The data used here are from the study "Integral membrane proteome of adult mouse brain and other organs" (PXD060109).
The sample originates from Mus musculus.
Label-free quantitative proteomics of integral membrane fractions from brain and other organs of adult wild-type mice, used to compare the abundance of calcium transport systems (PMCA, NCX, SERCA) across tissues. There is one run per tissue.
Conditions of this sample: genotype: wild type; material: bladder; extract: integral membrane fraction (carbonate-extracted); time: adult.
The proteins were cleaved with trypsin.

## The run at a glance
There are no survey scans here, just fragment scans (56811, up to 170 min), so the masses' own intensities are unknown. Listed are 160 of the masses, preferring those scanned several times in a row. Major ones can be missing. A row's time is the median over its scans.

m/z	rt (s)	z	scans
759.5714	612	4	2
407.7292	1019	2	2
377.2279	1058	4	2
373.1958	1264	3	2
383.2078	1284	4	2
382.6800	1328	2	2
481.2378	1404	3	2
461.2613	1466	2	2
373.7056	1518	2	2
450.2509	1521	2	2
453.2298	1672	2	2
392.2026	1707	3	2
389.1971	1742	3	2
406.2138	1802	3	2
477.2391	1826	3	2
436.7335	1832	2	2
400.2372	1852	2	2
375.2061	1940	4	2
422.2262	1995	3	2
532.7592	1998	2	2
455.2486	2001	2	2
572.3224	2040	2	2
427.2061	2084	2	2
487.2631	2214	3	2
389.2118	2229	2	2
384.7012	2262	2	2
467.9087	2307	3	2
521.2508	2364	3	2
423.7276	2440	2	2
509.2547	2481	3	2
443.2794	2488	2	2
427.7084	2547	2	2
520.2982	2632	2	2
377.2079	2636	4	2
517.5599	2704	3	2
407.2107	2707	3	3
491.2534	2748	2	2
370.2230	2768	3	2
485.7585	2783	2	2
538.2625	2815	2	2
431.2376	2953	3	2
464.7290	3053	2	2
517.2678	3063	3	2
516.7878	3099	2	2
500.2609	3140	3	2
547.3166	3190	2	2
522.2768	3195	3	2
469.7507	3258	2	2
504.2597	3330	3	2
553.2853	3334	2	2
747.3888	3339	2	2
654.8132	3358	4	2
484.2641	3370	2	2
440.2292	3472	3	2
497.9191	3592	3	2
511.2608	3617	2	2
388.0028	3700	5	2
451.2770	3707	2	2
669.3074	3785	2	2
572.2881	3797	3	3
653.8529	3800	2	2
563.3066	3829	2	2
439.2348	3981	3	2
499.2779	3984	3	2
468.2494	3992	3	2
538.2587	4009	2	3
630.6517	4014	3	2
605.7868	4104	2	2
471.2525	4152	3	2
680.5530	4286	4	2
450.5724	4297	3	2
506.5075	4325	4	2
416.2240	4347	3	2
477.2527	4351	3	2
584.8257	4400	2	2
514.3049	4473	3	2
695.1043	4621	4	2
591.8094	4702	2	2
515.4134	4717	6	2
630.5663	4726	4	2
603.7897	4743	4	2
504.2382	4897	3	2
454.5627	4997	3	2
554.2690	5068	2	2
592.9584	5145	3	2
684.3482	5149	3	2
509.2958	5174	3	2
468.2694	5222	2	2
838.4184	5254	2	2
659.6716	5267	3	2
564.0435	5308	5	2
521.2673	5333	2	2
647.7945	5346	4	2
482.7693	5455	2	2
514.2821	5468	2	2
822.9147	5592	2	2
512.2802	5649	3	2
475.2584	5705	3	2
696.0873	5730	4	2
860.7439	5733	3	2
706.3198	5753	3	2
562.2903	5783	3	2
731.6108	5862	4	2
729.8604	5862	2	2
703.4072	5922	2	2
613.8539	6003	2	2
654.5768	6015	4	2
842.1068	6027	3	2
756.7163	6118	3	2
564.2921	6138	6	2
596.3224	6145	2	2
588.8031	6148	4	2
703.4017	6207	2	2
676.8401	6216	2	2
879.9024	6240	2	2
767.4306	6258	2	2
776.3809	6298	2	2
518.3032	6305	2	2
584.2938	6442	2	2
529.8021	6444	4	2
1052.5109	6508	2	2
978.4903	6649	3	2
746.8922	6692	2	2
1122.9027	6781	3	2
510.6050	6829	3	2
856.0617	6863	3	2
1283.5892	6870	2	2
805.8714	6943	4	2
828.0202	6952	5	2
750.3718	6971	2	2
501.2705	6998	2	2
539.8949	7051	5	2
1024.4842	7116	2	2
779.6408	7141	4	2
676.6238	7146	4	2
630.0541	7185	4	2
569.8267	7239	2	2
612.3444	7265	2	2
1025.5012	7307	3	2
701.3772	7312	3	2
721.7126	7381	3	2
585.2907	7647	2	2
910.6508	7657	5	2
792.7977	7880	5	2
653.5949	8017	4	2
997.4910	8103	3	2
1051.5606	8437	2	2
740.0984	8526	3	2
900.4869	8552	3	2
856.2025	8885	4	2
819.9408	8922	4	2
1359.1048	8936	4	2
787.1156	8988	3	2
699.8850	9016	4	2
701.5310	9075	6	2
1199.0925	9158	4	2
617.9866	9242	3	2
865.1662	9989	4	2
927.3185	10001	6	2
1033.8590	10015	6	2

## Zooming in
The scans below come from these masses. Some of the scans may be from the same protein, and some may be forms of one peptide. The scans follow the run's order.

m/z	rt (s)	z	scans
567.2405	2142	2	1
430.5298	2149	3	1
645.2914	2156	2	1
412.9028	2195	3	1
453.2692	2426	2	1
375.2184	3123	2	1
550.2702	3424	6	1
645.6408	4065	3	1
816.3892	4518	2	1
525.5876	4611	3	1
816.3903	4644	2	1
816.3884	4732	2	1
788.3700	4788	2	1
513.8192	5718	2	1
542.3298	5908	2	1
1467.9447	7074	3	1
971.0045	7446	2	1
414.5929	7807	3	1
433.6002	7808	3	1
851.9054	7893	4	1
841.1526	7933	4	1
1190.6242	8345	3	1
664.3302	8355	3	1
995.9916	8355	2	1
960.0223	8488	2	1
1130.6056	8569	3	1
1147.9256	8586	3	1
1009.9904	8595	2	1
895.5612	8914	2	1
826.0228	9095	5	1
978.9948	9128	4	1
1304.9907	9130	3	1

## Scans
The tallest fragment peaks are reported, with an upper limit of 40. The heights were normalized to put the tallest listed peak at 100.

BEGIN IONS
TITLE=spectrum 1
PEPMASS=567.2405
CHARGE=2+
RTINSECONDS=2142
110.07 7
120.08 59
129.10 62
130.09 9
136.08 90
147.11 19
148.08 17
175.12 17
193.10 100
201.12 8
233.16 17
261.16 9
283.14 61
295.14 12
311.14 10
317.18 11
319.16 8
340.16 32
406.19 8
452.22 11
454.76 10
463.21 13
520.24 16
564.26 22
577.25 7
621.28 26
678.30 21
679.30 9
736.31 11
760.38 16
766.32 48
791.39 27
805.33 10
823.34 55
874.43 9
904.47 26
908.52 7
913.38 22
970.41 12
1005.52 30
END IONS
Rank 1: YFSDTGGSD(+57.02)K
Conf.: moderate, 75%
Not ruled out: none in contention
Source protein: Prostatic spermine-binding protein (Sbp, P15501), if the peptide is right
Marked peaks: 147.11 y1; 319.16 y2; 406.19 y3; 463.21 y4; 520.24 y5; 621.28 y6; 736.31 y7; 823.34 y8; 970.41 y9; 311.14 b2; 129.10 y1-H2O; 130.09 y1-NH3; 805.33 y8-H2O; 283.14 a2; 120.08 F immonium; 136.08 Y immonium

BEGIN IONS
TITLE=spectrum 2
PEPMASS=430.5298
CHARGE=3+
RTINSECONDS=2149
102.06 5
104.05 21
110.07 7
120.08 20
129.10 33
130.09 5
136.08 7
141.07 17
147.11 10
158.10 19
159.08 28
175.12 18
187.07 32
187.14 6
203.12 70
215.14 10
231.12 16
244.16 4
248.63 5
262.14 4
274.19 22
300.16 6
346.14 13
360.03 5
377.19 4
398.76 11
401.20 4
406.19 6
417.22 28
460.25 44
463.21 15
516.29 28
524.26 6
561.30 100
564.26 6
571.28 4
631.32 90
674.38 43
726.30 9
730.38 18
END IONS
Rank 1: GRYFSDTGGSDK
Conf.: strong, 90%
Not ruled out: none in contention
Source protein: Prostatic spermine-binding protein (Sbp, P15501)
Marked peaks: 147.11 y1; 262.14 y2; 406.19 y4; 463.21 y5; 564.26 y6; 377.19 b3; 524.26 b4; 129.10 y1-H2O; 130.09 y1-NH3; 120.08 F immonium; 136.08 Y immonium

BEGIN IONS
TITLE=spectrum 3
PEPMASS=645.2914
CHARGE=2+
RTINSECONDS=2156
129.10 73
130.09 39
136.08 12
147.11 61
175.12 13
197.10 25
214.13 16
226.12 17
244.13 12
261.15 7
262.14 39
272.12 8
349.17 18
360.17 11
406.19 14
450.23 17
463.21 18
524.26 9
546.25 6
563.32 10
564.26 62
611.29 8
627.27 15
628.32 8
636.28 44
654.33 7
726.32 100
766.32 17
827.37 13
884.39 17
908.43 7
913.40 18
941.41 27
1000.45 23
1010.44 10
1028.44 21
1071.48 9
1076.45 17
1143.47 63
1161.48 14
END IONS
The same neutral mass as scan 2, in a different charge state and at about the same time. Recurring here: scan 2's b4, y1, y2, y4, y5 and y6.
Rank 1: GRYFSDTGGSDK
Conf.: very strong, 99%
Not ruled out: none in contention
Source protein: Prostatic spermine-binding protein (Sbp, P15501)
Marked peaks: 147.11 y1; 262.14 y2; 349.17 y3; 406.19 y4; 463.21 y5; 564.26 y6; 766.32 y8; 913.40 y9; 1076.45 y10; 214.13 b2; 524.26 b4; 611.29 b5; 726.32 b6; 827.37 b7; 884.39 b8; 941.41 b9; 1028.44 b10; 1143.47 b11; 129.10 y1-H2O; 130.09 y1-NH3; 244.13 y2-H2O; 546.25 y6-H2O; 197.10 b2-NH3; 360.17 b3-NH3; 1000.45 a10; 636.28 prec-H2O²⁺; 136.08 Y immonium

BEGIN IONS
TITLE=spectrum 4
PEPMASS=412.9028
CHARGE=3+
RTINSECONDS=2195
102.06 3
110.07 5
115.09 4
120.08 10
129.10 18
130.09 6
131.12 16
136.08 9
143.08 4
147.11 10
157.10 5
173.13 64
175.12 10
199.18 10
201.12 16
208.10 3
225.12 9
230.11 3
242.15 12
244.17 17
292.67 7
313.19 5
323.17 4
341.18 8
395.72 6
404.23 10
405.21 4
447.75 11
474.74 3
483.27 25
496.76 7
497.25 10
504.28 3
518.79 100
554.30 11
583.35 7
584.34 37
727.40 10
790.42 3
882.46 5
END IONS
Rank 1: IIQSAK(+57.02)TGSFK
Conf.: very weak, 25%
Not ruled out: (+57.02)-IIQSAKTGSFK (very weak, 10%)
Source protein: ATP synthase F(0) complex subunit g, mitochondrial (Atp5mg, Q9CPQ8), if the peptide is right
Marked peaks for the first candidate: 147.11 y1; 882.46 y8; 129.10 y1-H2O; 130.09 y1-NH3; 496.76 y9-H2O²⁺; 497.25 y9-NH3²⁺; 199.18 a2; 120.08 F immonium

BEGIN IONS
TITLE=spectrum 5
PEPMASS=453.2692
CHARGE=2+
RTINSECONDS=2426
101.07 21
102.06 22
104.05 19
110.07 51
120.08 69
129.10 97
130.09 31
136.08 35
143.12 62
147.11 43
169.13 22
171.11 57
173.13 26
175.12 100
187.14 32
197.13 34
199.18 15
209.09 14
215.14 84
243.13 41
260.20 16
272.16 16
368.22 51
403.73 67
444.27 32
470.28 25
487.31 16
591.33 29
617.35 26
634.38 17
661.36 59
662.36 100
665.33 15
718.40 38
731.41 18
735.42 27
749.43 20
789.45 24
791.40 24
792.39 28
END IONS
Rank 1: VATFGVRR
Conf.: very strong, 99%
Not ruled out: none in contention
Source protein: Prostatic spermine-binding protein (Sbp, P15501)
Marked peaks: 175.12 y1; 487.31 y4; 634.38 y5; 735.42 y6; 368.22 y6²⁺; 403.73 y7²⁺; 171.11 b2; 272.16 b3; 470.28 y4-NH3; 617.35 y5-NH3; 718.40 y6-NH3; 143.12 a2; 444.27 prec-H2O²⁺; 120.08 F immonium

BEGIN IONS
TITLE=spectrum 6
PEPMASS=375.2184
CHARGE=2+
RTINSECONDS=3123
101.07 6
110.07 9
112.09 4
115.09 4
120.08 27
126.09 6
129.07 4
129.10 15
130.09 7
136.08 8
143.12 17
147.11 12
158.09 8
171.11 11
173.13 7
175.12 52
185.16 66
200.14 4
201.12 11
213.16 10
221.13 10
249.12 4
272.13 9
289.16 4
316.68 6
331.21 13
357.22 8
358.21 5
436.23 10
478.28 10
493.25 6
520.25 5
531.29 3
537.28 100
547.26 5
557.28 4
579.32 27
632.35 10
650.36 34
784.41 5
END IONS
Relative to scan 5, this peptide measures about 156.10 Da lighter. Shared peaks include scan 5's b2 and y1. Moved by the same mass: that scan's y4 to 331.21 (y3 here), y5 to 478.28 (y4 here), y6 to 579.32 (y5 here).
Rank 1: VATFGVR
Conf.: very strong, 98%
Not ruled out: none in contention
Source protein: Prostatic spermine-binding protein (Sbp, P15501)
Marked peaks: 175.12 y1; 331.21 y3; 478.28 y4; 579.32 y5; 650.36 y6; 171.11 b2; 158.09 y1-NH3; 632.35 y6-H2O; 316.68 y6-H2O²⁺; 143.12 a2; 112.09 R-NH3 immonium; 120.08 F immonium

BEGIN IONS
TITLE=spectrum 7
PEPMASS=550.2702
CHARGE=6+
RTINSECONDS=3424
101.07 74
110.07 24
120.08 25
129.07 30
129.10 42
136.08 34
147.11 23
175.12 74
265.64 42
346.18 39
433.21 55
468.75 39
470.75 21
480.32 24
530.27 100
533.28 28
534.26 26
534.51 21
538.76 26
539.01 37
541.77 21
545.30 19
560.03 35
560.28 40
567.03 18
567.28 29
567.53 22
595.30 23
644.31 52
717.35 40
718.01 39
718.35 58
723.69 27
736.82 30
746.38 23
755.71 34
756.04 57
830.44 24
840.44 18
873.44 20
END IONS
Rank 1: GAPPAREPELSHSGSERPEHTGLLM(+15.99)GGPSGGGR
Conf.: weak, 60%
Not ruled out: none in contention
Source protein: Basal cell adhesion molecule (Bcam, Q9R069), if the peptide is right
Marked peaks: 175.12 y1; 346.18 y4; 433.21 y5; 530.27 y6; 265.64 y6²⁺; 644.31 y8; 129.07 b2; 533.28 b6-NH3; 101.07 a2; 110.07 H immonium

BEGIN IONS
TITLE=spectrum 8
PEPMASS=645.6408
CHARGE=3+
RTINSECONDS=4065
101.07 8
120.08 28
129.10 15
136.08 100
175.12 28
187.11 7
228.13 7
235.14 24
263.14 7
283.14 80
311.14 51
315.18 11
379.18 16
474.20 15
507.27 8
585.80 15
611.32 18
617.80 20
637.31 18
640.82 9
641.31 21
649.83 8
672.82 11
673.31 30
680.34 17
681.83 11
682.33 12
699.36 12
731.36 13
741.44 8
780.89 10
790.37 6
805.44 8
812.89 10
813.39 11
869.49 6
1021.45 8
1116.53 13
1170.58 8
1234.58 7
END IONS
Rank 1: YFYVQGEDQGQLKGM(+15.99)R
Conf.: very strong, 99%
Not ruled out: none in contention
Source protein: Prostatic spermine-binding protein (Sbp, P15501)
Marked peaks: 175.12 y1; 379.18 y3; 507.27 y4; 805.44 y7; 1234.58 y11; 617.80 y11²⁺; 681.83 y12²⁺; 731.36 y13²⁺; 812.89 y14²⁺; 311.14 b2; 474.20 b3; 315.18 y3-CH4SO; 741.44 y7-CH4SO; 869.49 y8-CH4SO; 1170.58 y11-CH4SO; 585.80 y11-CH4SO²⁺; 649.83 y12-CH4SO²⁺; 672.82 y12-H2O²⁺; 673.31 y12-NH3²⁺; 699.36 y13-CH4SO²⁺; 780.89 y14-CH4SO²⁺; 283.14 a2; 228.13 int(VQ); 235.14 int(YV-CO); 263.14 int(YV); 101.07 Q immonium; 120.08 F immonium; 136.08 Y immonium; 682.33 y12²⁺ iso1; 813.39 y14²⁺ iso1
Further peaks fit a co-eluting peptide: RLPEDLYNDR/2 at m/z 645.83, with 611.32 b5; 680.34 y5; 1021.45 y8; 1116.53 b9

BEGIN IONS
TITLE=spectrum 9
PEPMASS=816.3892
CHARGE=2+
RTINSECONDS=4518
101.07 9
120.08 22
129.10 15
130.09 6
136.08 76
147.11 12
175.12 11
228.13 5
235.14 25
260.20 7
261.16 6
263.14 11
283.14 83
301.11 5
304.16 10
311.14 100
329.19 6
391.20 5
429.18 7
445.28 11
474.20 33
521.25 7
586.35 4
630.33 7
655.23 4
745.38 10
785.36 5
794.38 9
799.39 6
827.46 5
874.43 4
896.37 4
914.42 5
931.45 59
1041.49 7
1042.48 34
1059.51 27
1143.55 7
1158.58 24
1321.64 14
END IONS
Against scan 8, the neutral mass is about 303.14 Da lighter. Shared peaks include scan 8's b2 and b3. Moved by the same mass: scan 8's y11 to 931.45 (y8 here).
Rank 1: YFYVQGED(+57.02)QGQLK
Conf.: moderate, 70%
Not ruled out: none in contention
Source protein: Prostatic spermine-binding protein (Sbp, P15501), if the peptide is right
Marked peaks: 147.11 y1; 260.20 y2; 445.28 y4; 745.38 y6; 874.43 y7; 931.45 y8; 1059.51 y9; 1158.58 y10; 1321.64 y11; 311.14 b2; 474.20 b3; 129.10 y1-H2O; 130.09 y1-NH3; 914.42 y8-NH3; 1041.49 y9-H2O; 1042.48 y9-NH3; 521.25 y9-H2O²⁺; 283.14 a2; 228.13 int(VQ); 235.14 int(YV-CO); 263.14 int(YV); 301.11 int(D(+57.02)Q); 391.20 int(YVQ); 101.07 Q immonium; 120.08 F immonium; 136.08 Y immonium

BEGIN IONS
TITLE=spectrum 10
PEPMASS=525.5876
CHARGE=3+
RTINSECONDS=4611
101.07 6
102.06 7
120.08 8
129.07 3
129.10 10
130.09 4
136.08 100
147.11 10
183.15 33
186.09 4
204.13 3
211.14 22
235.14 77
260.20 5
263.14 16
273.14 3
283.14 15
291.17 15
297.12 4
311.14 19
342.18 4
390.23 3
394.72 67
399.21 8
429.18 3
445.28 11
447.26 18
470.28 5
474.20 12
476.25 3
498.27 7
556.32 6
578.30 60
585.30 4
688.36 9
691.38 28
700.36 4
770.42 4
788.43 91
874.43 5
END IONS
Relative to scan 8, this peptide measures about 360.16 Da lighter. The peaks in common include scan 8's b2 and b3. Shifted by that mass: that scan's y4 to 147.11 (y1 here), y7 to 445.28 (y4 here), y11 to 874.43 (y8 here).
Rank 1: YFYVQGEDQGQLK
Conf.: very strong, 99%
Not ruled out: none in contention
Source protein: Prostatic spermine-binding protein (Sbp, P15501)
Marked peaks: 147.11 y1; 260.20 y2; 445.28 y4; 688.36 y6; 874.43 y8; 311.14 b2; 474.20 b3; 129.10 y1-H2O; 130.09 y1-NH3; 283.14 a2; 101.07 Q immonium; 102.06 E immonium; 120.08 F immonium; 136.08 Y immonium
Further peaks fit a co-eluting peptide: VYPLMGVSGK/2 at m/z 525.79, with 204.13 y2; 263.14 b2; 291.17 y3; 390.23 y4; 447.26 y5; 578.30 y6; 691.38 y7; 788.43 y8

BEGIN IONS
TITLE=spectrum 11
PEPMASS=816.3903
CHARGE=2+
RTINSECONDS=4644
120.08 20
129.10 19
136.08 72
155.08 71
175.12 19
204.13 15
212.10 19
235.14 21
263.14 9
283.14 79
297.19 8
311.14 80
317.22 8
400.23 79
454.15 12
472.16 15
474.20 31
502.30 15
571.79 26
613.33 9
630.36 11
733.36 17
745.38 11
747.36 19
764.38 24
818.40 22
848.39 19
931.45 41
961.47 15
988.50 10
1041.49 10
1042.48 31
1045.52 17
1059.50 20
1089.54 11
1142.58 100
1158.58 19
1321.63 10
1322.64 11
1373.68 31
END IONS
Rank 1: unassigned

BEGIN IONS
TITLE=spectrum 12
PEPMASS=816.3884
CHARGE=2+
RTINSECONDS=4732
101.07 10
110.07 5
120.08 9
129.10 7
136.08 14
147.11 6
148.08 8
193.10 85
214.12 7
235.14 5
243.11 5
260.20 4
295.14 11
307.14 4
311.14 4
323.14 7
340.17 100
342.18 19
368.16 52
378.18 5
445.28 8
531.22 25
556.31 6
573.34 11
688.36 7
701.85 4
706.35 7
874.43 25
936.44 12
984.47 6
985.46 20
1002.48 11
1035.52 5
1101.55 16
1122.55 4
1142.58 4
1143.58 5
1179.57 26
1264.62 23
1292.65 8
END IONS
Relative to scan 10, the neutral mass is about 57.02 Da heavier. Recurring here: that scan's y1, y2, y4, y6 and y8. Moved by the same mass: scan 10's b2 to 368.16, b3 to 531.22.
Rank 1: (+57.02)-YFYVQGEDQGQLK
Conf.: strong, 85%
Not ruled out: none in contention
Source protein: Prostatic spermine-binding protein (Sbp, P15501)
Marked peaks: 147.11 y1; 260.20 y2; 445.28 y4; 573.34 y5; 688.36 y6; 874.43 y8; 1002.48 y9; 1101.55 y10; 1264.62 y11; 706.35 y12²⁺; 368.16 b2; 531.22 b3; 129.10 y1-H2O; 556.31 y5-NH3; 984.47 y9-H2O; 985.46 y9-NH3; 193.10 a1; 340.17 a2; 311.14 int(FY); 101.07 Q immonium; 120.08 F immonium; 136.08 Y immonium

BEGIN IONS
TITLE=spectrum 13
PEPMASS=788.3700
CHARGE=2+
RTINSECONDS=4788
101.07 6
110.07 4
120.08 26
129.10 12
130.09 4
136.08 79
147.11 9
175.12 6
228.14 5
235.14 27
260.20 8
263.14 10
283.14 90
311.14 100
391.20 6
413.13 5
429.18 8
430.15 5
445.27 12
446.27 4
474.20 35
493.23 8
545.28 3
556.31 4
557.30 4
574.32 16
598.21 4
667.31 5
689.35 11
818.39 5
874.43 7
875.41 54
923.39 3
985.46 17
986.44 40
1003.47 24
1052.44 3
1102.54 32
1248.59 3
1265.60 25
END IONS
Against scan 10, this peptide measures about 0.98 Da heavier. Shared peaks include scan 10's b2, b3, y1 and y2. Shifted by that mass: that scan's y4 to 446.27, y6 to 689.35, y8 to 875.41.
Rank 1: YFYVQGEDQGQ(+0.98)LK
Conf.: weak, 50%
Not ruled out: YFYVQGEDQ(+0.98)GQLK (weak, 45%)
Source protein: Prostatic spermine-binding protein (Sbp, P15501)
Marked peaks for the first candidate: 147.11 y1; 260.20 y2; 446.27 y4; 574.32 y5; 689.35 y6; 818.39 y7; 875.41 y8; 1003.47 y9; 1102.54 y10; 1265.60 y11; 311.14 b2; 474.20 b3; 129.10 y1-H2O; 130.09 y1-NH3; 557.30 y5-NH3; 985.46 y9-H2O; 986.44 y9-NH3; 493.23 y9-H2O²⁺; 283.14 a2; 228.14 int(VQ); 235.14 int(YV-CO); 263.14 int(YV); 391.20 int(YVQ); 101.07 Q immonium; 120.08 F immonium; 136.08 Y immonium

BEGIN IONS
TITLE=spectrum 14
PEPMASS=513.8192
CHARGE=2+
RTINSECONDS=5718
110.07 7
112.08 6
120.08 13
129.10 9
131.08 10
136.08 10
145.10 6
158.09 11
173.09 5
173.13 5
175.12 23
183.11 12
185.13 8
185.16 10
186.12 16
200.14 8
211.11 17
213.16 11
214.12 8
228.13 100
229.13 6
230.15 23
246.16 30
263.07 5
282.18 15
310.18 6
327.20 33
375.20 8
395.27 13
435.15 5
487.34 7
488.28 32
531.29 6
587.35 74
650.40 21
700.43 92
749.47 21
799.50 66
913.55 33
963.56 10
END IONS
Rank 1: INVLVLEAR
Conf.: very strong, 99%
Not ruled out: none in contention
Source protein: Amine oxidase [flavin-containing] A (Maoa, Q64133)
Marked peaks: 175.12 y1; 246.16 y2; 375.20 y3; 488.28 y4; 587.35 y5; 700.43 y6; 799.50 y7; 913.55 y8; 228.13 b2; 327.20 b3; 158.09 y1-NH3; 229.13 y2-NH3; 211.11 b2-NH3; 310.18 b3-NH3; 200.14 a2; 185.16 int(VL-CO); 186.12 int(NV-CO); 213.16 int(VL); 214.12 int(NV)

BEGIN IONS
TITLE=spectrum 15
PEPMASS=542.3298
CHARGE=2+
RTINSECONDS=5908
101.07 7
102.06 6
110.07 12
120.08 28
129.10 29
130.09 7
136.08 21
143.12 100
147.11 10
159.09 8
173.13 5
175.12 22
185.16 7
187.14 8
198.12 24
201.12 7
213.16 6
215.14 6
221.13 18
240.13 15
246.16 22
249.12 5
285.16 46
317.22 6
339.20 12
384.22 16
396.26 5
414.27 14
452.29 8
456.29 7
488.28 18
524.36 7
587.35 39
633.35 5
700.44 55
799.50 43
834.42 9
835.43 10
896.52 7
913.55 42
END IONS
Relative to scan 14, the neutral mass is about 57.02 Da heavier. Shared peaks include scan 14's y1, y2, y4, y5, y6, y7 and y8. Shifted by that mass: scan 14's b2 to 285.16, b3 to 384.22.
Rank 1: (+57.02)-INVLVLEAR
Conf.: strong, 85%
Not ruled out: none in contention
Source protein: Amine oxidase [flavin-containing] A (Maoa, Q64133)
Marked peaks: 175.12 y1; 246.16 y2; 488.28 y4; 587.35 y5; 700.44 y6; 799.50 y7; 913.55 y8; 285.16 b2; 384.22 b3; 896.52 y8-NH3; 143.12 a1; 185.16 int(VL-CO); 213.16 int(VL); 102.06 E immonium

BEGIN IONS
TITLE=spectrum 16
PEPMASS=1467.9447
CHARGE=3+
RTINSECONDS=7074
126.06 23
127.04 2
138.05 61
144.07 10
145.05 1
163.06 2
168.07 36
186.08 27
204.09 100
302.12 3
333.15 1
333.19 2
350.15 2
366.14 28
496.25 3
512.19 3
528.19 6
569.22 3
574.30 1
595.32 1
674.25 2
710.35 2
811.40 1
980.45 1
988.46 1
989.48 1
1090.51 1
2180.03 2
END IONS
Rank 1: not identified

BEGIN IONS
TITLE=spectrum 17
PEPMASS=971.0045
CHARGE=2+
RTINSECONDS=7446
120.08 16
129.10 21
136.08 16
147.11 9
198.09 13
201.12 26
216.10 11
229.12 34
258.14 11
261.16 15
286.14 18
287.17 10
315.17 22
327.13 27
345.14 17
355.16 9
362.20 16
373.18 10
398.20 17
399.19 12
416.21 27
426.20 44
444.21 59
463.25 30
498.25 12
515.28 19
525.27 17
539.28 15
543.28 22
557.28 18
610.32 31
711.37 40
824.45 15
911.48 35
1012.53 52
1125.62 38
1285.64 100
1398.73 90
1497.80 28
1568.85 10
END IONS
Rank 1: VEGSAVIC(+57.02)LTSLTFTTNK
Conf.: very strong, 99%
Not ruled out: none in contention
Source protein: Prostatic spermine-binding protein (Sbp, P15501)
Marked peaks: 147.11 y1; 261.16 y2; 362.20 y3; 463.25 y4; 610.32 y5; 711.37 y6; 824.45 y7; 911.48 y8; 1012.53 y9; 1125.62 y10; 1285.64 y11; 1398.73 y12; 1497.80 y13; 1568.85 y14; 229.12 b2; 286.14 b3; 373.18 b4; 444.21 b5; 543.28 b6; 129.10 y1-H2O; 355.16 b4-H2O; 426.20 b5-H2O; 525.27 b6-H2O; 201.12 a2; 258.14 a3; 416.21 a5; 515.28 a6; 198.09 int(TN-H2O); 216.10 int(TN); 315.17 int(GSAV); 345.14 int(EGSA); 120.08 F immonium

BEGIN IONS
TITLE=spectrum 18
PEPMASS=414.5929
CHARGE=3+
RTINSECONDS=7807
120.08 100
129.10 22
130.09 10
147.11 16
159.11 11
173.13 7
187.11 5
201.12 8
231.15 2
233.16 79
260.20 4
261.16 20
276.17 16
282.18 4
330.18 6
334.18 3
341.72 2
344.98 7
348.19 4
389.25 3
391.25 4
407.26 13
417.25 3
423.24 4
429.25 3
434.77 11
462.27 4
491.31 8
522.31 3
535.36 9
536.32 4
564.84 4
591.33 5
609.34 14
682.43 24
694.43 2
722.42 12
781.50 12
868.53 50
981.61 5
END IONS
Rank 1: IFLSVFKFIK
Conf.: very strong, 99%
Not ruled out: none in contention
Source protein: Prostatic spermine-binding protein (Sbp, P15501)
Marked peaks: 147.11 y1; 260.20 y2; 407.26 y3; 535.36 y4; 682.43 y5; 341.72 y5²⁺; 781.50 y6; 391.25 y6²⁺; 868.53 y7; 434.77 y7²⁺; 981.61 y8; 491.31 y8²⁺; 564.84 y9²⁺; 261.16 b2; 129.10 y1-H2O; 130.09 y1-NH3; 389.25 y3-H2O; 233.16 a2; 159.11 int(SV-CO); 173.13 int(LS-CO); 187.11 int(SV); 201.12 int(LS); 276.17 int(FK); 330.18 int(FLS-H2O); 334.18 int(SVF); 348.19 int(FLS); 423.24 int(FKF); 462.27 int(SVFK); 522.31 int(VFKF); 120.08 F immonium

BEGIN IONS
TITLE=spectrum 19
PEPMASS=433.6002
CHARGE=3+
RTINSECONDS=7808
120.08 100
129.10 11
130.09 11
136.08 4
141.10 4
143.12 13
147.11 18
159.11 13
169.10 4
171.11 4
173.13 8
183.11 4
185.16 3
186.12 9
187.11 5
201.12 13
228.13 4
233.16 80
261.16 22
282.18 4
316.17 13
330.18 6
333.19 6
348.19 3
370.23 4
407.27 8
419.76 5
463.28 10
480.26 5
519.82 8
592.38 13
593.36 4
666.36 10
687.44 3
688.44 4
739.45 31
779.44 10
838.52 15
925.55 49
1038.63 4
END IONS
Against scan 18, the neutral mass is about 57.02 Da heavier. Recurring here: scan 18's b2, y1 and y3. Moved by the same mass, divided by the ion's charge: scan 18's y4 to 592.38, y5 to 739.45, y5²⁺ to 370.23, y6 to 838.52, y6²⁺ to 419.76.
Rank 1: IFLSVFK(+57.02)FIK
Conf.: moderate, 75%
Not ruled out: none in contention
Source protein: Prostatic spermine-binding protein (Sbp, P15501), if the peptide is right
Marked peaks: 147.11 y1; 407.27 y3; 592.38 y4; 739.45 y5; 370.23 y5²⁺; 838.52 y6; 419.76 y6²⁺; 925.55 y7; 463.28 y7²⁺; 1038.63 y8; 519.82 y8²⁺; 593.36 y9²⁺; 261.16 b2; 129.10 y1-H2O; 130.09 y1-NH3; 233.16 a2; 159.11 int(SV-CO); 169.10 int(SV-H2O); 173.13 int(LS-CO); 183.11 int(LS-H2O); 187.11 int(SV); 201.12 int(LS); 330.18 int(FLS-H2O); 333.19 int(FK(+57.02)); 348.19 int(FLS); 480.26 int(FK(+57.02)F); 120.08 F immonium

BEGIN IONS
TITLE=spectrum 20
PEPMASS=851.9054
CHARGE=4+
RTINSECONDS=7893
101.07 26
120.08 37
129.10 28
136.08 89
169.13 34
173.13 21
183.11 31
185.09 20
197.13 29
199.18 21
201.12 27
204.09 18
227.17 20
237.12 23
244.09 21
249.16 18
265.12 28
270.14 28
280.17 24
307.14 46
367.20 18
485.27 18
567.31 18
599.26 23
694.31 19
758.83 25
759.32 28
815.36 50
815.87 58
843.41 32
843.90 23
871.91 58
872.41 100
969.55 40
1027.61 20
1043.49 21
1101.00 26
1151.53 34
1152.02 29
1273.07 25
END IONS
Rank 1: LSSPVTYIDQTDDNIIIETLNHEH(+57.02)YEC(+57.02)K
Conf.: very weak, 15%
Not ruled out: LSSPVTYIDQTDDNIIIETLNH(+57.02)EHYEC(+57.02)K (very weak, 15%); LSSPVTYIDQTDDNIIIETLNHE(+57.02)HYEC(+57.02)K (very weak, 5%)
Source protein: Amine oxidase [flavin-containing] A (Maoa, Q64133), if the peptide is right
Marked peaks for the first candidate: 307.14 y2; 265.12 y5³⁺; 694.31 y10²⁺; 758.83 y11²⁺; 871.91 y13²⁺; 201.12 b2; 129.10 y1-H2O; 183.11 b2-H2O; 270.14 b3-H2O; 367.20 b4-H2O; 173.13 a2; 101.07 Q immonium; 136.08 Y immonium; 759.32 y11²⁺ iso1; 872.41 y13²⁺ iso1

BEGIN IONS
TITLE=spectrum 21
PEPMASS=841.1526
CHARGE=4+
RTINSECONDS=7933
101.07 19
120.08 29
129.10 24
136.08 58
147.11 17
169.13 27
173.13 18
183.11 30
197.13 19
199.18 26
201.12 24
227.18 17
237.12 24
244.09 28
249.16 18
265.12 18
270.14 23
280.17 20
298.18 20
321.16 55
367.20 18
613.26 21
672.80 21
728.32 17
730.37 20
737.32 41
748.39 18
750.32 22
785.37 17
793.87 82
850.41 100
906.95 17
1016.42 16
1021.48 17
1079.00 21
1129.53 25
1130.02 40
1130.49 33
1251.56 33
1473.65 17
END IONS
Rank 1: LSSPVTYIDQTDDNIIIETLNHEHYEC(+71.04)K
Conf.: strong, 90%
Not ruled out: none in contention
Source protein: Amine oxidase [flavin-containing] A (Maoa, Q64133)
Marked peaks: 147.11 y1; 321.16 y2; 613.26 y4; 750.32 y5; 1016.42 y7; 1130.49 y8; 672.80 y10²⁺; 1473.65 y11; 737.32 y11²⁺; 793.87 y12²⁺; 850.41 y13²⁺; 906.95 y14²⁺; 1021.48 y16²⁺; 1079.00 y17²⁺; 1129.53 y18²⁺; 201.12 b2; 748.39 b7; 129.10 y1-H2O; 728.32 y11-H2O²⁺; 785.37 y12-NH3²⁺; 183.11 b2-H2O; 270.14 b3-H2O; 367.20 b4-H2O; 730.37 b7-H2O; 173.13 a2; 169.13 int(PV-CO); 197.13 int(PV); 199.18 int(II-CO); 227.18 int(II); 237.12 int(TY-CO); 244.09 int(DQ); 265.12 int(TY); 280.17 int(PVT-H2O); 298.18 int(PVT); 101.07 Q immonium; 136.08 Y immonium; 1130.02 y18²⁺ iso1

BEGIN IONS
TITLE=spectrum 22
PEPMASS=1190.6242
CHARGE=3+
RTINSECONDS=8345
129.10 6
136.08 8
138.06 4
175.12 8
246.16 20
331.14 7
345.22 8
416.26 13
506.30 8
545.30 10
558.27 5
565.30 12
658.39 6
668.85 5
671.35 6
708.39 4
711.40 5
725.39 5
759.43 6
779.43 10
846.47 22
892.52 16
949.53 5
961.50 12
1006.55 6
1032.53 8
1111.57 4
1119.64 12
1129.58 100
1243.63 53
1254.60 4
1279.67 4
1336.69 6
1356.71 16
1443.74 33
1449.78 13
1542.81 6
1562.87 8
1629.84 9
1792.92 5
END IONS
Rank 1: KTYITTALGGIC(+57.02)GIIGSAYSVSLNPADSTLEAVAR
Conf.: very strong, 99%
Not ruled out: none in contention
Source protein: NADH dehydrogenase [ubiquinone] 1 alpha subcomplex subunit 11 (Ndufa11, G5E814)
Marked peaks: 175.12 y1; 246.16 y2; 345.22 y3; 416.26 y4; 545.30 y5; 658.39 y6; 759.43 y7; 846.47 y8; 961.50 y9; 1032.53 y10; 1129.58 y11; 565.30 y11²⁺; 1243.63 y12; 1356.71 y13; 1443.74 y14; 1542.81 y15; 1629.84 y16; 1792.92 y17; 506.30 b4; 708.39 b6; 779.43 b7; 892.52 b8; 949.53 b9; 1006.55 b10; 1119.64 b11; 1279.67 b12; 1336.69 b13; 668.85 b13²⁺; 1449.78 b14; 725.39 b14²⁺; 1562.87 b15; 1111.57 y11-H2O; 331.14 int(GIC(+57.02)); 136.08 Y immonium

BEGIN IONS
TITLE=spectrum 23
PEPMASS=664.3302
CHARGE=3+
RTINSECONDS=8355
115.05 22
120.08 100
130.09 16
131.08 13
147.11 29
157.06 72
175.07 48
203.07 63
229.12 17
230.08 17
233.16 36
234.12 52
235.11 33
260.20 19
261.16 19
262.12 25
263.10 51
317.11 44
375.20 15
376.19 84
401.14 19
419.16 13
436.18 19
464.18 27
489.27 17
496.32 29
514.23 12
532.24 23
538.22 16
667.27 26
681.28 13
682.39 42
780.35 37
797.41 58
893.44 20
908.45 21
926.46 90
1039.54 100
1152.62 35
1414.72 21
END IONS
Rank 1: SDNFIDFLLEDGEHVIK
Conf.: very strong, 99%
Not ruled out: none in contention
Source protein: Prostatic spermine-binding protein (Sbp, P15501)
Marked peaks: 147.11 y1; 260.20 y2; 496.32 y4; 682.39 y6; 797.41 y7; 926.46 y8; 1039.54 y9; 1152.62 y10; 1414.72 y12; 203.07 b2; 317.11 b3; 464.18 b4; 130.09 y1-NH3; 908.45 y8-H2O; 175.07 a2; 436.18 a4; 229.12 int(ID); 230.08 int(DN); 233.16 int(FI-CO); 234.12 int(NF-CO); 235.11 int(DF-CO); 261.16 int(FI); 262.12 int(NF); 263.10 int(DF); 375.20 int(NFI); 376.19 int(FID); 489.27 int(IDFL); 120.08 F immonium

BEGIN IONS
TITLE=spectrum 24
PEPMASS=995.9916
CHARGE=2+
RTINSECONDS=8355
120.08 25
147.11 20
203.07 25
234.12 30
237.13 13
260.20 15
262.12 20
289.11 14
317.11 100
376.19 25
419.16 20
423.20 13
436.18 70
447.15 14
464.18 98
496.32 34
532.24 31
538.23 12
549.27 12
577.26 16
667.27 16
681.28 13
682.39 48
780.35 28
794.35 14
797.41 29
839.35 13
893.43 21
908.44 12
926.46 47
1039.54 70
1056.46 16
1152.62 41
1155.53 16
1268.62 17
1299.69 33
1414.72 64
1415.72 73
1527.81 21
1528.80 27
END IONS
The same neutral mass as scan 23, at another charge and at about the same time. The peaks in common include scan 23's y2, y4, y6, y7, y8, y9, y10 and y12.
Rank 1: SDNFIDFLLEDGEHVIK
Conf.: very strong, 99%
Not ruled out: none in contention
Source protein: Prostatic spermine-binding protein (Sbp, P15501)
Marked peaks: 147.11 y1; 260.20 y2; 496.32 y4; 682.39 y6; 797.41 y7; 926.46 y8; 1039.54 y9; 1152.62 y10; 1299.69 y11; 1414.72 y12; 1527.81 y13; 203.07 b2; 317.11 b3; 464.18 b4; 577.26 b5; 839.35 b7; 908.44 y8-H2O; 447.15 b4-NH3; 289.11 a3; 436.18 a4; 549.27 a5; 234.12 int(NF-CO); 237.13 int(HV); 262.12 int(NF); 376.19 int(FID); 423.20 int(GEHV); 120.08 F immonium; 1415.72 y12 iso1; 1528.80 y13 iso1

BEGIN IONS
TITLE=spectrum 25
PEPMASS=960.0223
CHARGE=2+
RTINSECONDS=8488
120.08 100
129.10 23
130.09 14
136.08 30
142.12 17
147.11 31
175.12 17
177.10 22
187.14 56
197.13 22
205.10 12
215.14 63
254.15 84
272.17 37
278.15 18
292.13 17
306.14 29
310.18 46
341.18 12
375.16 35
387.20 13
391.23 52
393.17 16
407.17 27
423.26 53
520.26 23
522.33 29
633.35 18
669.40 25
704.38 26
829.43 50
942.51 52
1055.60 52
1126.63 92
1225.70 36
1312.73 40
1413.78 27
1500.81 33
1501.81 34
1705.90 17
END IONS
Rank 1: ITGFSTSVALLC(+57.02)FVLYK
Conf.: very strong, 99%
Not ruled out: none in contention
Source protein: Amine oxidase [flavin-containing] A (Maoa, Q64133)
Marked peaks: 147.11 y1; 310.18 y2; 423.26 y3; 522.33 y4; 669.40 y5; 829.43 y6; 942.51 y7; 1055.60 y8; 1126.63 y9; 1225.70 y10; 1312.73 y11; 1413.78 y12; 1500.81 y13; 215.14 b2; 129.10 y1-H2O; 130.09 y1-NH3; 197.13 b2-H2O; 254.15 b3-H2O; 187.14 a2; 177.10 int(GF-CO); 205.10 int(GF); 292.13 int(GFS); 306.14 int(TGF); 387.20 int(LLC(+57.02)); 393.17 int(TGFS); 407.17 int(C(+57.02)FV); 520.26 int(LC(+57.02)FV); 120.08 F immonium; 136.08 Y immonium; 1501.81 y13 iso1

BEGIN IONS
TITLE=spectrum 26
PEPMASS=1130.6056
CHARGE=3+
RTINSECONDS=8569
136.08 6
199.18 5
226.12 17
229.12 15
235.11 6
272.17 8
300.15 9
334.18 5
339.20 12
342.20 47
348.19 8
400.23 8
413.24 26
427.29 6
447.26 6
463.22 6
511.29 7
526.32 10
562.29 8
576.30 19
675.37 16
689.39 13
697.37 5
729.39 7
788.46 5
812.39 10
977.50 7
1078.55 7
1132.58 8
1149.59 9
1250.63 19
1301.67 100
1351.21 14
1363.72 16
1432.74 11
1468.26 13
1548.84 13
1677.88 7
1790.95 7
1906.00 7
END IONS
Rank 1: no confident match

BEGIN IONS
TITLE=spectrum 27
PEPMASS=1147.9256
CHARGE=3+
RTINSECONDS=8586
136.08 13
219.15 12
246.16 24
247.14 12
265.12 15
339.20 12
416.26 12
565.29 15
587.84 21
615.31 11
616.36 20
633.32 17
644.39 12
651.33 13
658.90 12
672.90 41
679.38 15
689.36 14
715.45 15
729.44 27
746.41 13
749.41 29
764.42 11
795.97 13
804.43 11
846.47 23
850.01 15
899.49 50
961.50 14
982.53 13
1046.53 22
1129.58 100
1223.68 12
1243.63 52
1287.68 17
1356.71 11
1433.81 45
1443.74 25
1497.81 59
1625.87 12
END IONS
Compared with scan 22, this peptide measures about 128.10 Da lighter. Shared peaks include scan 22's y4, y8, y9, y11, y11²⁺, y12, y13 and y14. Shifted by that mass: scan 22's b7 to 651.33 (b6 here), b8 to 764.42 (b7 here).
Rank 1: TYITTALGGIC(+57.02)GIIGSAYSVSLNPADSTLEAVAR
Conf.: strong, 90%
Not ruled out: none in contention
Source protein: NADH dehydrogenase [ubiquinone] 1 alpha subcomplex subunit 11 (Ndufa11, G5E814)
Marked peaks: 246.16 y2; 416.26 y4; 846.47 y8; 961.50 y9; 1129.58 y11; 565.29 y11²⁺; 1243.63 y12; 1356.71 y13; 1443.74 y14; 265.12 b2; 651.33 b6; 764.42 b7; 633.32 b6-H2O; 746.41 b7-H2O; 136.08 Y immonium
Further peaks fit a co-eluting peptide: VFPPNLEKPTLAIIGLIQPLGAIM(+15.99)PISELQGR/3 at m/z 1147.99, with 247.14 b2; 689.36 y6; 899.49 y8; 1046.53 y9; 1497.81 y14; 1625.87 y15

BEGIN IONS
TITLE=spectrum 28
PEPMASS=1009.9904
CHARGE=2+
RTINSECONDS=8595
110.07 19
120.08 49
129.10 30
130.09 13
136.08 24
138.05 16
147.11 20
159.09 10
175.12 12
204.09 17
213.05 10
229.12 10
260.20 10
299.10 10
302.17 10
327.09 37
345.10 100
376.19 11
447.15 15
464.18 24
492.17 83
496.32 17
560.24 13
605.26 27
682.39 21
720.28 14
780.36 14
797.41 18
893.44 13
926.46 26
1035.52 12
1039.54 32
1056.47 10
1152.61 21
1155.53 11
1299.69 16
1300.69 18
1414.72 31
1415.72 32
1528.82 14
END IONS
Compared with scan 23, the neutral mass is about 28.00 Da heavier. The peaks in common include that scan's y2, y4, y6, y7, y8, y9, y10 and y12. Shifted by that mass: that scan's b3 to 345.10, b4 to 492.17.
Rank 1: (+27.99)-SDNFIDFLLEDGEHVIK
Conf.: strong, 90%
Not ruled out: none in contention
Source protein: Prostatic spermine-binding protein (Sbp, P15501)
Marked peaks: 147.11 y1; 260.20 y2; 496.32 y4; 682.39 y6; 797.41 y7; 926.46 y8; 1039.54 y9; 1152.61 y10; 1299.69 y11; 1414.72 y12; 345.10 b3; 492.17 b4; 605.26 b5; 720.28 b6; 129.10 y1-H2O; 130.09 y1-NH3; 213.05 b2-H2O; 327.09 b3-H2O; 464.18 a4; 229.12 int(ID); 376.19 int(FID); 110.07 H immonium; 120.08 F immonium; 1300.69 y11 iso1; 1415.72 y12 iso1

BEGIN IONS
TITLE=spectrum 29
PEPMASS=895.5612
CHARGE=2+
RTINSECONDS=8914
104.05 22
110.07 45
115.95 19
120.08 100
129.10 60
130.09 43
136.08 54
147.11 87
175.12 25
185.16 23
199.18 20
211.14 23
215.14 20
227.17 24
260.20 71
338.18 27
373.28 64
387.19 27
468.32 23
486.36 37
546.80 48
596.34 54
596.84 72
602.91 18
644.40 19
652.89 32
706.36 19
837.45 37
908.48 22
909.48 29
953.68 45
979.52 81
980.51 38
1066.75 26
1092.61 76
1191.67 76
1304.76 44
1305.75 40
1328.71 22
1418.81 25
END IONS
Rank 1: LTGDLSHLAAIVILLLK
Conf.: very strong, 99%
Not ruled out: none in contention
Source protein: ER lumen protein-retaining receptor 2 (Kdelr2, Q9CQM2)
Marked peaks: 147.11 y1; 260.20 y2; 373.28 y3; 486.36 y4; 953.68 y9; 1066.75 y10; 215.14 b2; 387.19 b4; 837.45 b8; 908.48 b9; 979.52 b10; 1092.61 b11; 546.80 b11²⁺; 1191.67 b12; 596.34 b12²⁺; 1304.76 b13; 652.89 b13²⁺; 129.10 y1-H2O; 130.09 y1-NH3; 706.36 b7-H2O; 199.18 int(IL-CO); 227.17 int(IL); 338.18 int(LSH); 110.07 H immonium; 596.84 b12²⁺ iso1

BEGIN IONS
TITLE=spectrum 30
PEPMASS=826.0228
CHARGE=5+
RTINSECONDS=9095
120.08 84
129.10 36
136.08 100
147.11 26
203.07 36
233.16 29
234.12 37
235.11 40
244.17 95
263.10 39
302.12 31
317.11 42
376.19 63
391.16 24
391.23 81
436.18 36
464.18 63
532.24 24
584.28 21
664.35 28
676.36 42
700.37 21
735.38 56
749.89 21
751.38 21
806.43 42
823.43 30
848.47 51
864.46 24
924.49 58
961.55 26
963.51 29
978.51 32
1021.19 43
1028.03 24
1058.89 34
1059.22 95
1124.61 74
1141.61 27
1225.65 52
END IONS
Against scan 23, the neutral mass is about 2135.11 Da heavier. Shared peaks include that scan's b2, b3 and b4.
Rank 1: SDNFIDFLLEDGEHVIKVEGSAVIC(+57.02)LTSLTFTTNKGR
Conf.: strong, 90%
Not ruled out: none in contention
Source protein: Prostatic spermine-binding protein (Sbp, P15501)
Marked peaks: 676.36 y6; 823.43 y7; 924.49 y8; 1124.61 y10; 1225.65 y11; 749.89 y13²⁺; 806.43 y14²⁺; 963.51 y18²⁺; 1028.03 y19²⁺; 1141.61 y21²⁺; 1021.19 y28³⁺; 1058.89 y29³⁺; 203.07 b2; 317.11 b3; 464.18 b4; 436.18 a4; 235.11 int(DF-CO); 263.10 int(DF); 376.19 int(FID); 120.08 F immonium; 1059.22 y29³⁺ iso1
Further peaks fit a co-eluting peptide: ATM(+15.99)ALTLGGTAYAIYLLAMAAFPK/3 at m/z 825.77, with 147.11 y1; 244.17 y2; 391.16 b4; 391.23 y3; 664.35 y6; 735.38 y7; 848.47 y8; 961.55 y9

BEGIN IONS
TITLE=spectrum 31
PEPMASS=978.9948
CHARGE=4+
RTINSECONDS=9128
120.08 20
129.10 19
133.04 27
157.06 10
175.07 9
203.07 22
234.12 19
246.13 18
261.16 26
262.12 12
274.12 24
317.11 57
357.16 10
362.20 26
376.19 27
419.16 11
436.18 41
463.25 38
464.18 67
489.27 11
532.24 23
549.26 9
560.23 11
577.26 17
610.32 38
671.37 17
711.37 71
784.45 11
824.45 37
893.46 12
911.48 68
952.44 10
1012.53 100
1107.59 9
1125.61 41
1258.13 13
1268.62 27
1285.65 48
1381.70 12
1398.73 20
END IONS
Relative to scan 30, this peptide measures about 213.13 Da lighter. Recurring here: scan 30's b2, b3 and b4. Moved by the same mass: scan 30's y7 to 610.32 (y5 here), y8 to 711.37 (y6 here), y10 to 911.48 (y8 here), y11 to 1012.53 (y9 here).
Rank 1: SDNFIDFLLEDGEHVIKVEGSAVIC(+57.02)LTSLTFTTNK
Conf.: strong, 90%
Not ruled out: none in contention
Source protein: Prostatic spermine-binding protein (Sbp, P15501)
Marked peaks: 261.16 y2; 362.20 y3; 463.25 y4; 610.32 y5; 711.37 y6; 824.45 y7; 911.48 y8; 1012.53 y9; 1125.61 y10; 1285.65 y11; 1398.73 y12; 203.07 b2; 317.11 b3; 464.18 b4; 577.26 b5; 952.44 b8; 1258.13 b23²⁺; 129.10 y1-H2O; 1268.62 y11-NH3; 1381.70 y12-NH3; 560.23 b5-NH3; 175.07 a2; 436.18 a4; 549.26 a5; 234.12 int(NF-CO); 246.13 int(IC(+57.02)-CO); 262.12 int(NF); 274.12 int(IC(+57.02)); 376.19 int(FID); 489.27 int(IDFL); 120.08 F immonium; 133.04 C(cam) immonium

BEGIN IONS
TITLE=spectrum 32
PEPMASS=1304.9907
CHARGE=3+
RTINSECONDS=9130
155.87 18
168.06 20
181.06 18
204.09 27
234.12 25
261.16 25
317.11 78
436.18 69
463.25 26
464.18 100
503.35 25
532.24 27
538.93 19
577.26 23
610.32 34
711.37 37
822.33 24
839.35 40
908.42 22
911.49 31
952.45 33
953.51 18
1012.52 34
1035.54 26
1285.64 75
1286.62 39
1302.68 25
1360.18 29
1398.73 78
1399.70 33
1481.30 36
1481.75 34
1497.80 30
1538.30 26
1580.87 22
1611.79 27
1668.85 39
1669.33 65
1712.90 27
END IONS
The same neutral mass as scan 31, at another charge and at about the same time. Shared peaks include scan 31's y2, y4, y5, y6, y8, y9, y11 and y12.
Rank 1: SDNFIDFLLEDGEHVIKVEGSAVIC(+57.02)LTSLTFTTNK
Conf.: very strong, 99%
Not ruled out: none in contention
Source protein: Prostatic spermine-binding protein (Sbp, P15501)
Marked peaks: 261.16 y2; 463.25 y4; 610.32 y5; 711.37 y6; 911.49 y8; 1012.52 y9; 1285.64 y11; 1398.73 y12; 1497.80 y13; 1712.90 y16; 1302.68 y24²⁺; 1360.18 y25²⁺; 1668.85 y30²⁺; 317.11 b3; 464.18 b4; 577.26 b5; 839.35 b7; 952.45 b8; 822.33 b7-NH3; 436.18 a4

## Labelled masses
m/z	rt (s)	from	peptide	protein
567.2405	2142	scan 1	YFSDTGGSD(+57.02)K (uncertain)	Sbp, if the peptide is right
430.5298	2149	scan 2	GRYFSDTGGSDK	Sbp
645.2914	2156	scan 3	GRYFSDTGGSDK	Sbp
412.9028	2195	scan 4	IIQSAK(+57.02)TGSFK (only a guess)	Atp5mg, if the peptide is right
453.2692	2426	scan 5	VATFGVRR	Sbp
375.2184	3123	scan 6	VATFGVR	Sbp
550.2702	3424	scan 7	GAPPAREPELSHSGSERPEHTGLLM(+15.99)GGPSGGGR (uncertain)	Bcam, if the peptide is right
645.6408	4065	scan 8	YFYVQGEDQGQLKGM(+15.99)R	Sbp
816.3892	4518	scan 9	YFYVQGED(+57.02)QGQLK (uncertain)	Sbp, if the peptide is right
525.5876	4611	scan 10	YFYVQGEDQGQLK	Sbp
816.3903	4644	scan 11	unknown	-
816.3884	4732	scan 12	(+57.02)-YFYVQGEDQGQLK	Sbp
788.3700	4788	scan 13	YFYVQGEDQGQ(+0.98)LK (site uncertain)	Sbp
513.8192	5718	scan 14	INVLVLEAR	Maoa
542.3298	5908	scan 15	(+57.02)-INVLVLEAR	Maoa
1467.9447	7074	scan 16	unknown	-
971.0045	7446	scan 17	VEGSAVIC(+57.02)LTSLTFTTNK	Sbp
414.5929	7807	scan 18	IFLSVFKFIK	Sbp
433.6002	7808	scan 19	IFLSVFK(+57.02)FIK (uncertain)	Sbp, if the peptide is right
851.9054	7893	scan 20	LSSPVTYIDQTDDNIIIETLNHEH(+57.02)YEC(+57.02)K (only a guess)	Maoa, if the peptide is right
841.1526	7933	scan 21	LSSPVTYIDQTDDNIIIETLNHEHYEC(+71.04)K	Maoa
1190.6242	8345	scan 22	KTYITTALGGIC(+57.02)GIIGSAYSVSLNPADSTLEAVAR	Ndufa11
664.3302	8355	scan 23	SDNFIDFLLEDGEHVIK	Sbp
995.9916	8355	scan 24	SDNFIDFLLEDGEHVIK	Sbp
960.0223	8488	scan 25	ITGFSTSVALLC(+57.02)FVLYK	Maoa
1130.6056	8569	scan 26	unknown	-
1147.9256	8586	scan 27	TYITTALGGIC(+57.02)GIIGSAYSVSLNPADSTLEAVAR	Ndufa11
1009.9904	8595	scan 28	(+27.99)-SDNFIDFLLEDGEHVIK	Sbp
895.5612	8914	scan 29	LTGDLSHLAAIVILLLK	Kdelr2
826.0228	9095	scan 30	SDNFIDFLLEDGEHVIKVEGSAVIC(+57.02)LTSLTFTTNKGR	Sbp
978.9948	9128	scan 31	SDNFIDFLLEDGEHVIKVEGSAVIC(+57.02)LTSLTFTTNK	Sbp
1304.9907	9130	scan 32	SDNFIDFLLEDGEHVIKVEGSAVIC(+57.02)LTSLTFTTNK	Sbp

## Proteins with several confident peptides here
- Scans 2, 3, 5, 6, 8, 10, 12, 13, 17, 18, 23, 24, 28, 30, 31 and 32: 10 peptides of Prostatic spermine-binding protein (Sbp, P15501). These scans cover residues 28-53 and 71-127 of its 199 residues. Scans 1, 9 and 19 may belong here too.
- Scans 14, 15, 21 and 25: 3 peptides of Amine oxidase [flavin-containing] A (Maoa, Q64133). These scans cover residues 37-45, 240-267 and 504-520 of its 526 residues. Scan 20 may belong here too.
- Scans 22 and 27: 2 peptides of NADH dehydrogenase [ubiquinone] 1 alpha subcomplex subunit 11 (Ndufa11, G5E814). These scans cover residues 23-57 of its 143 residues.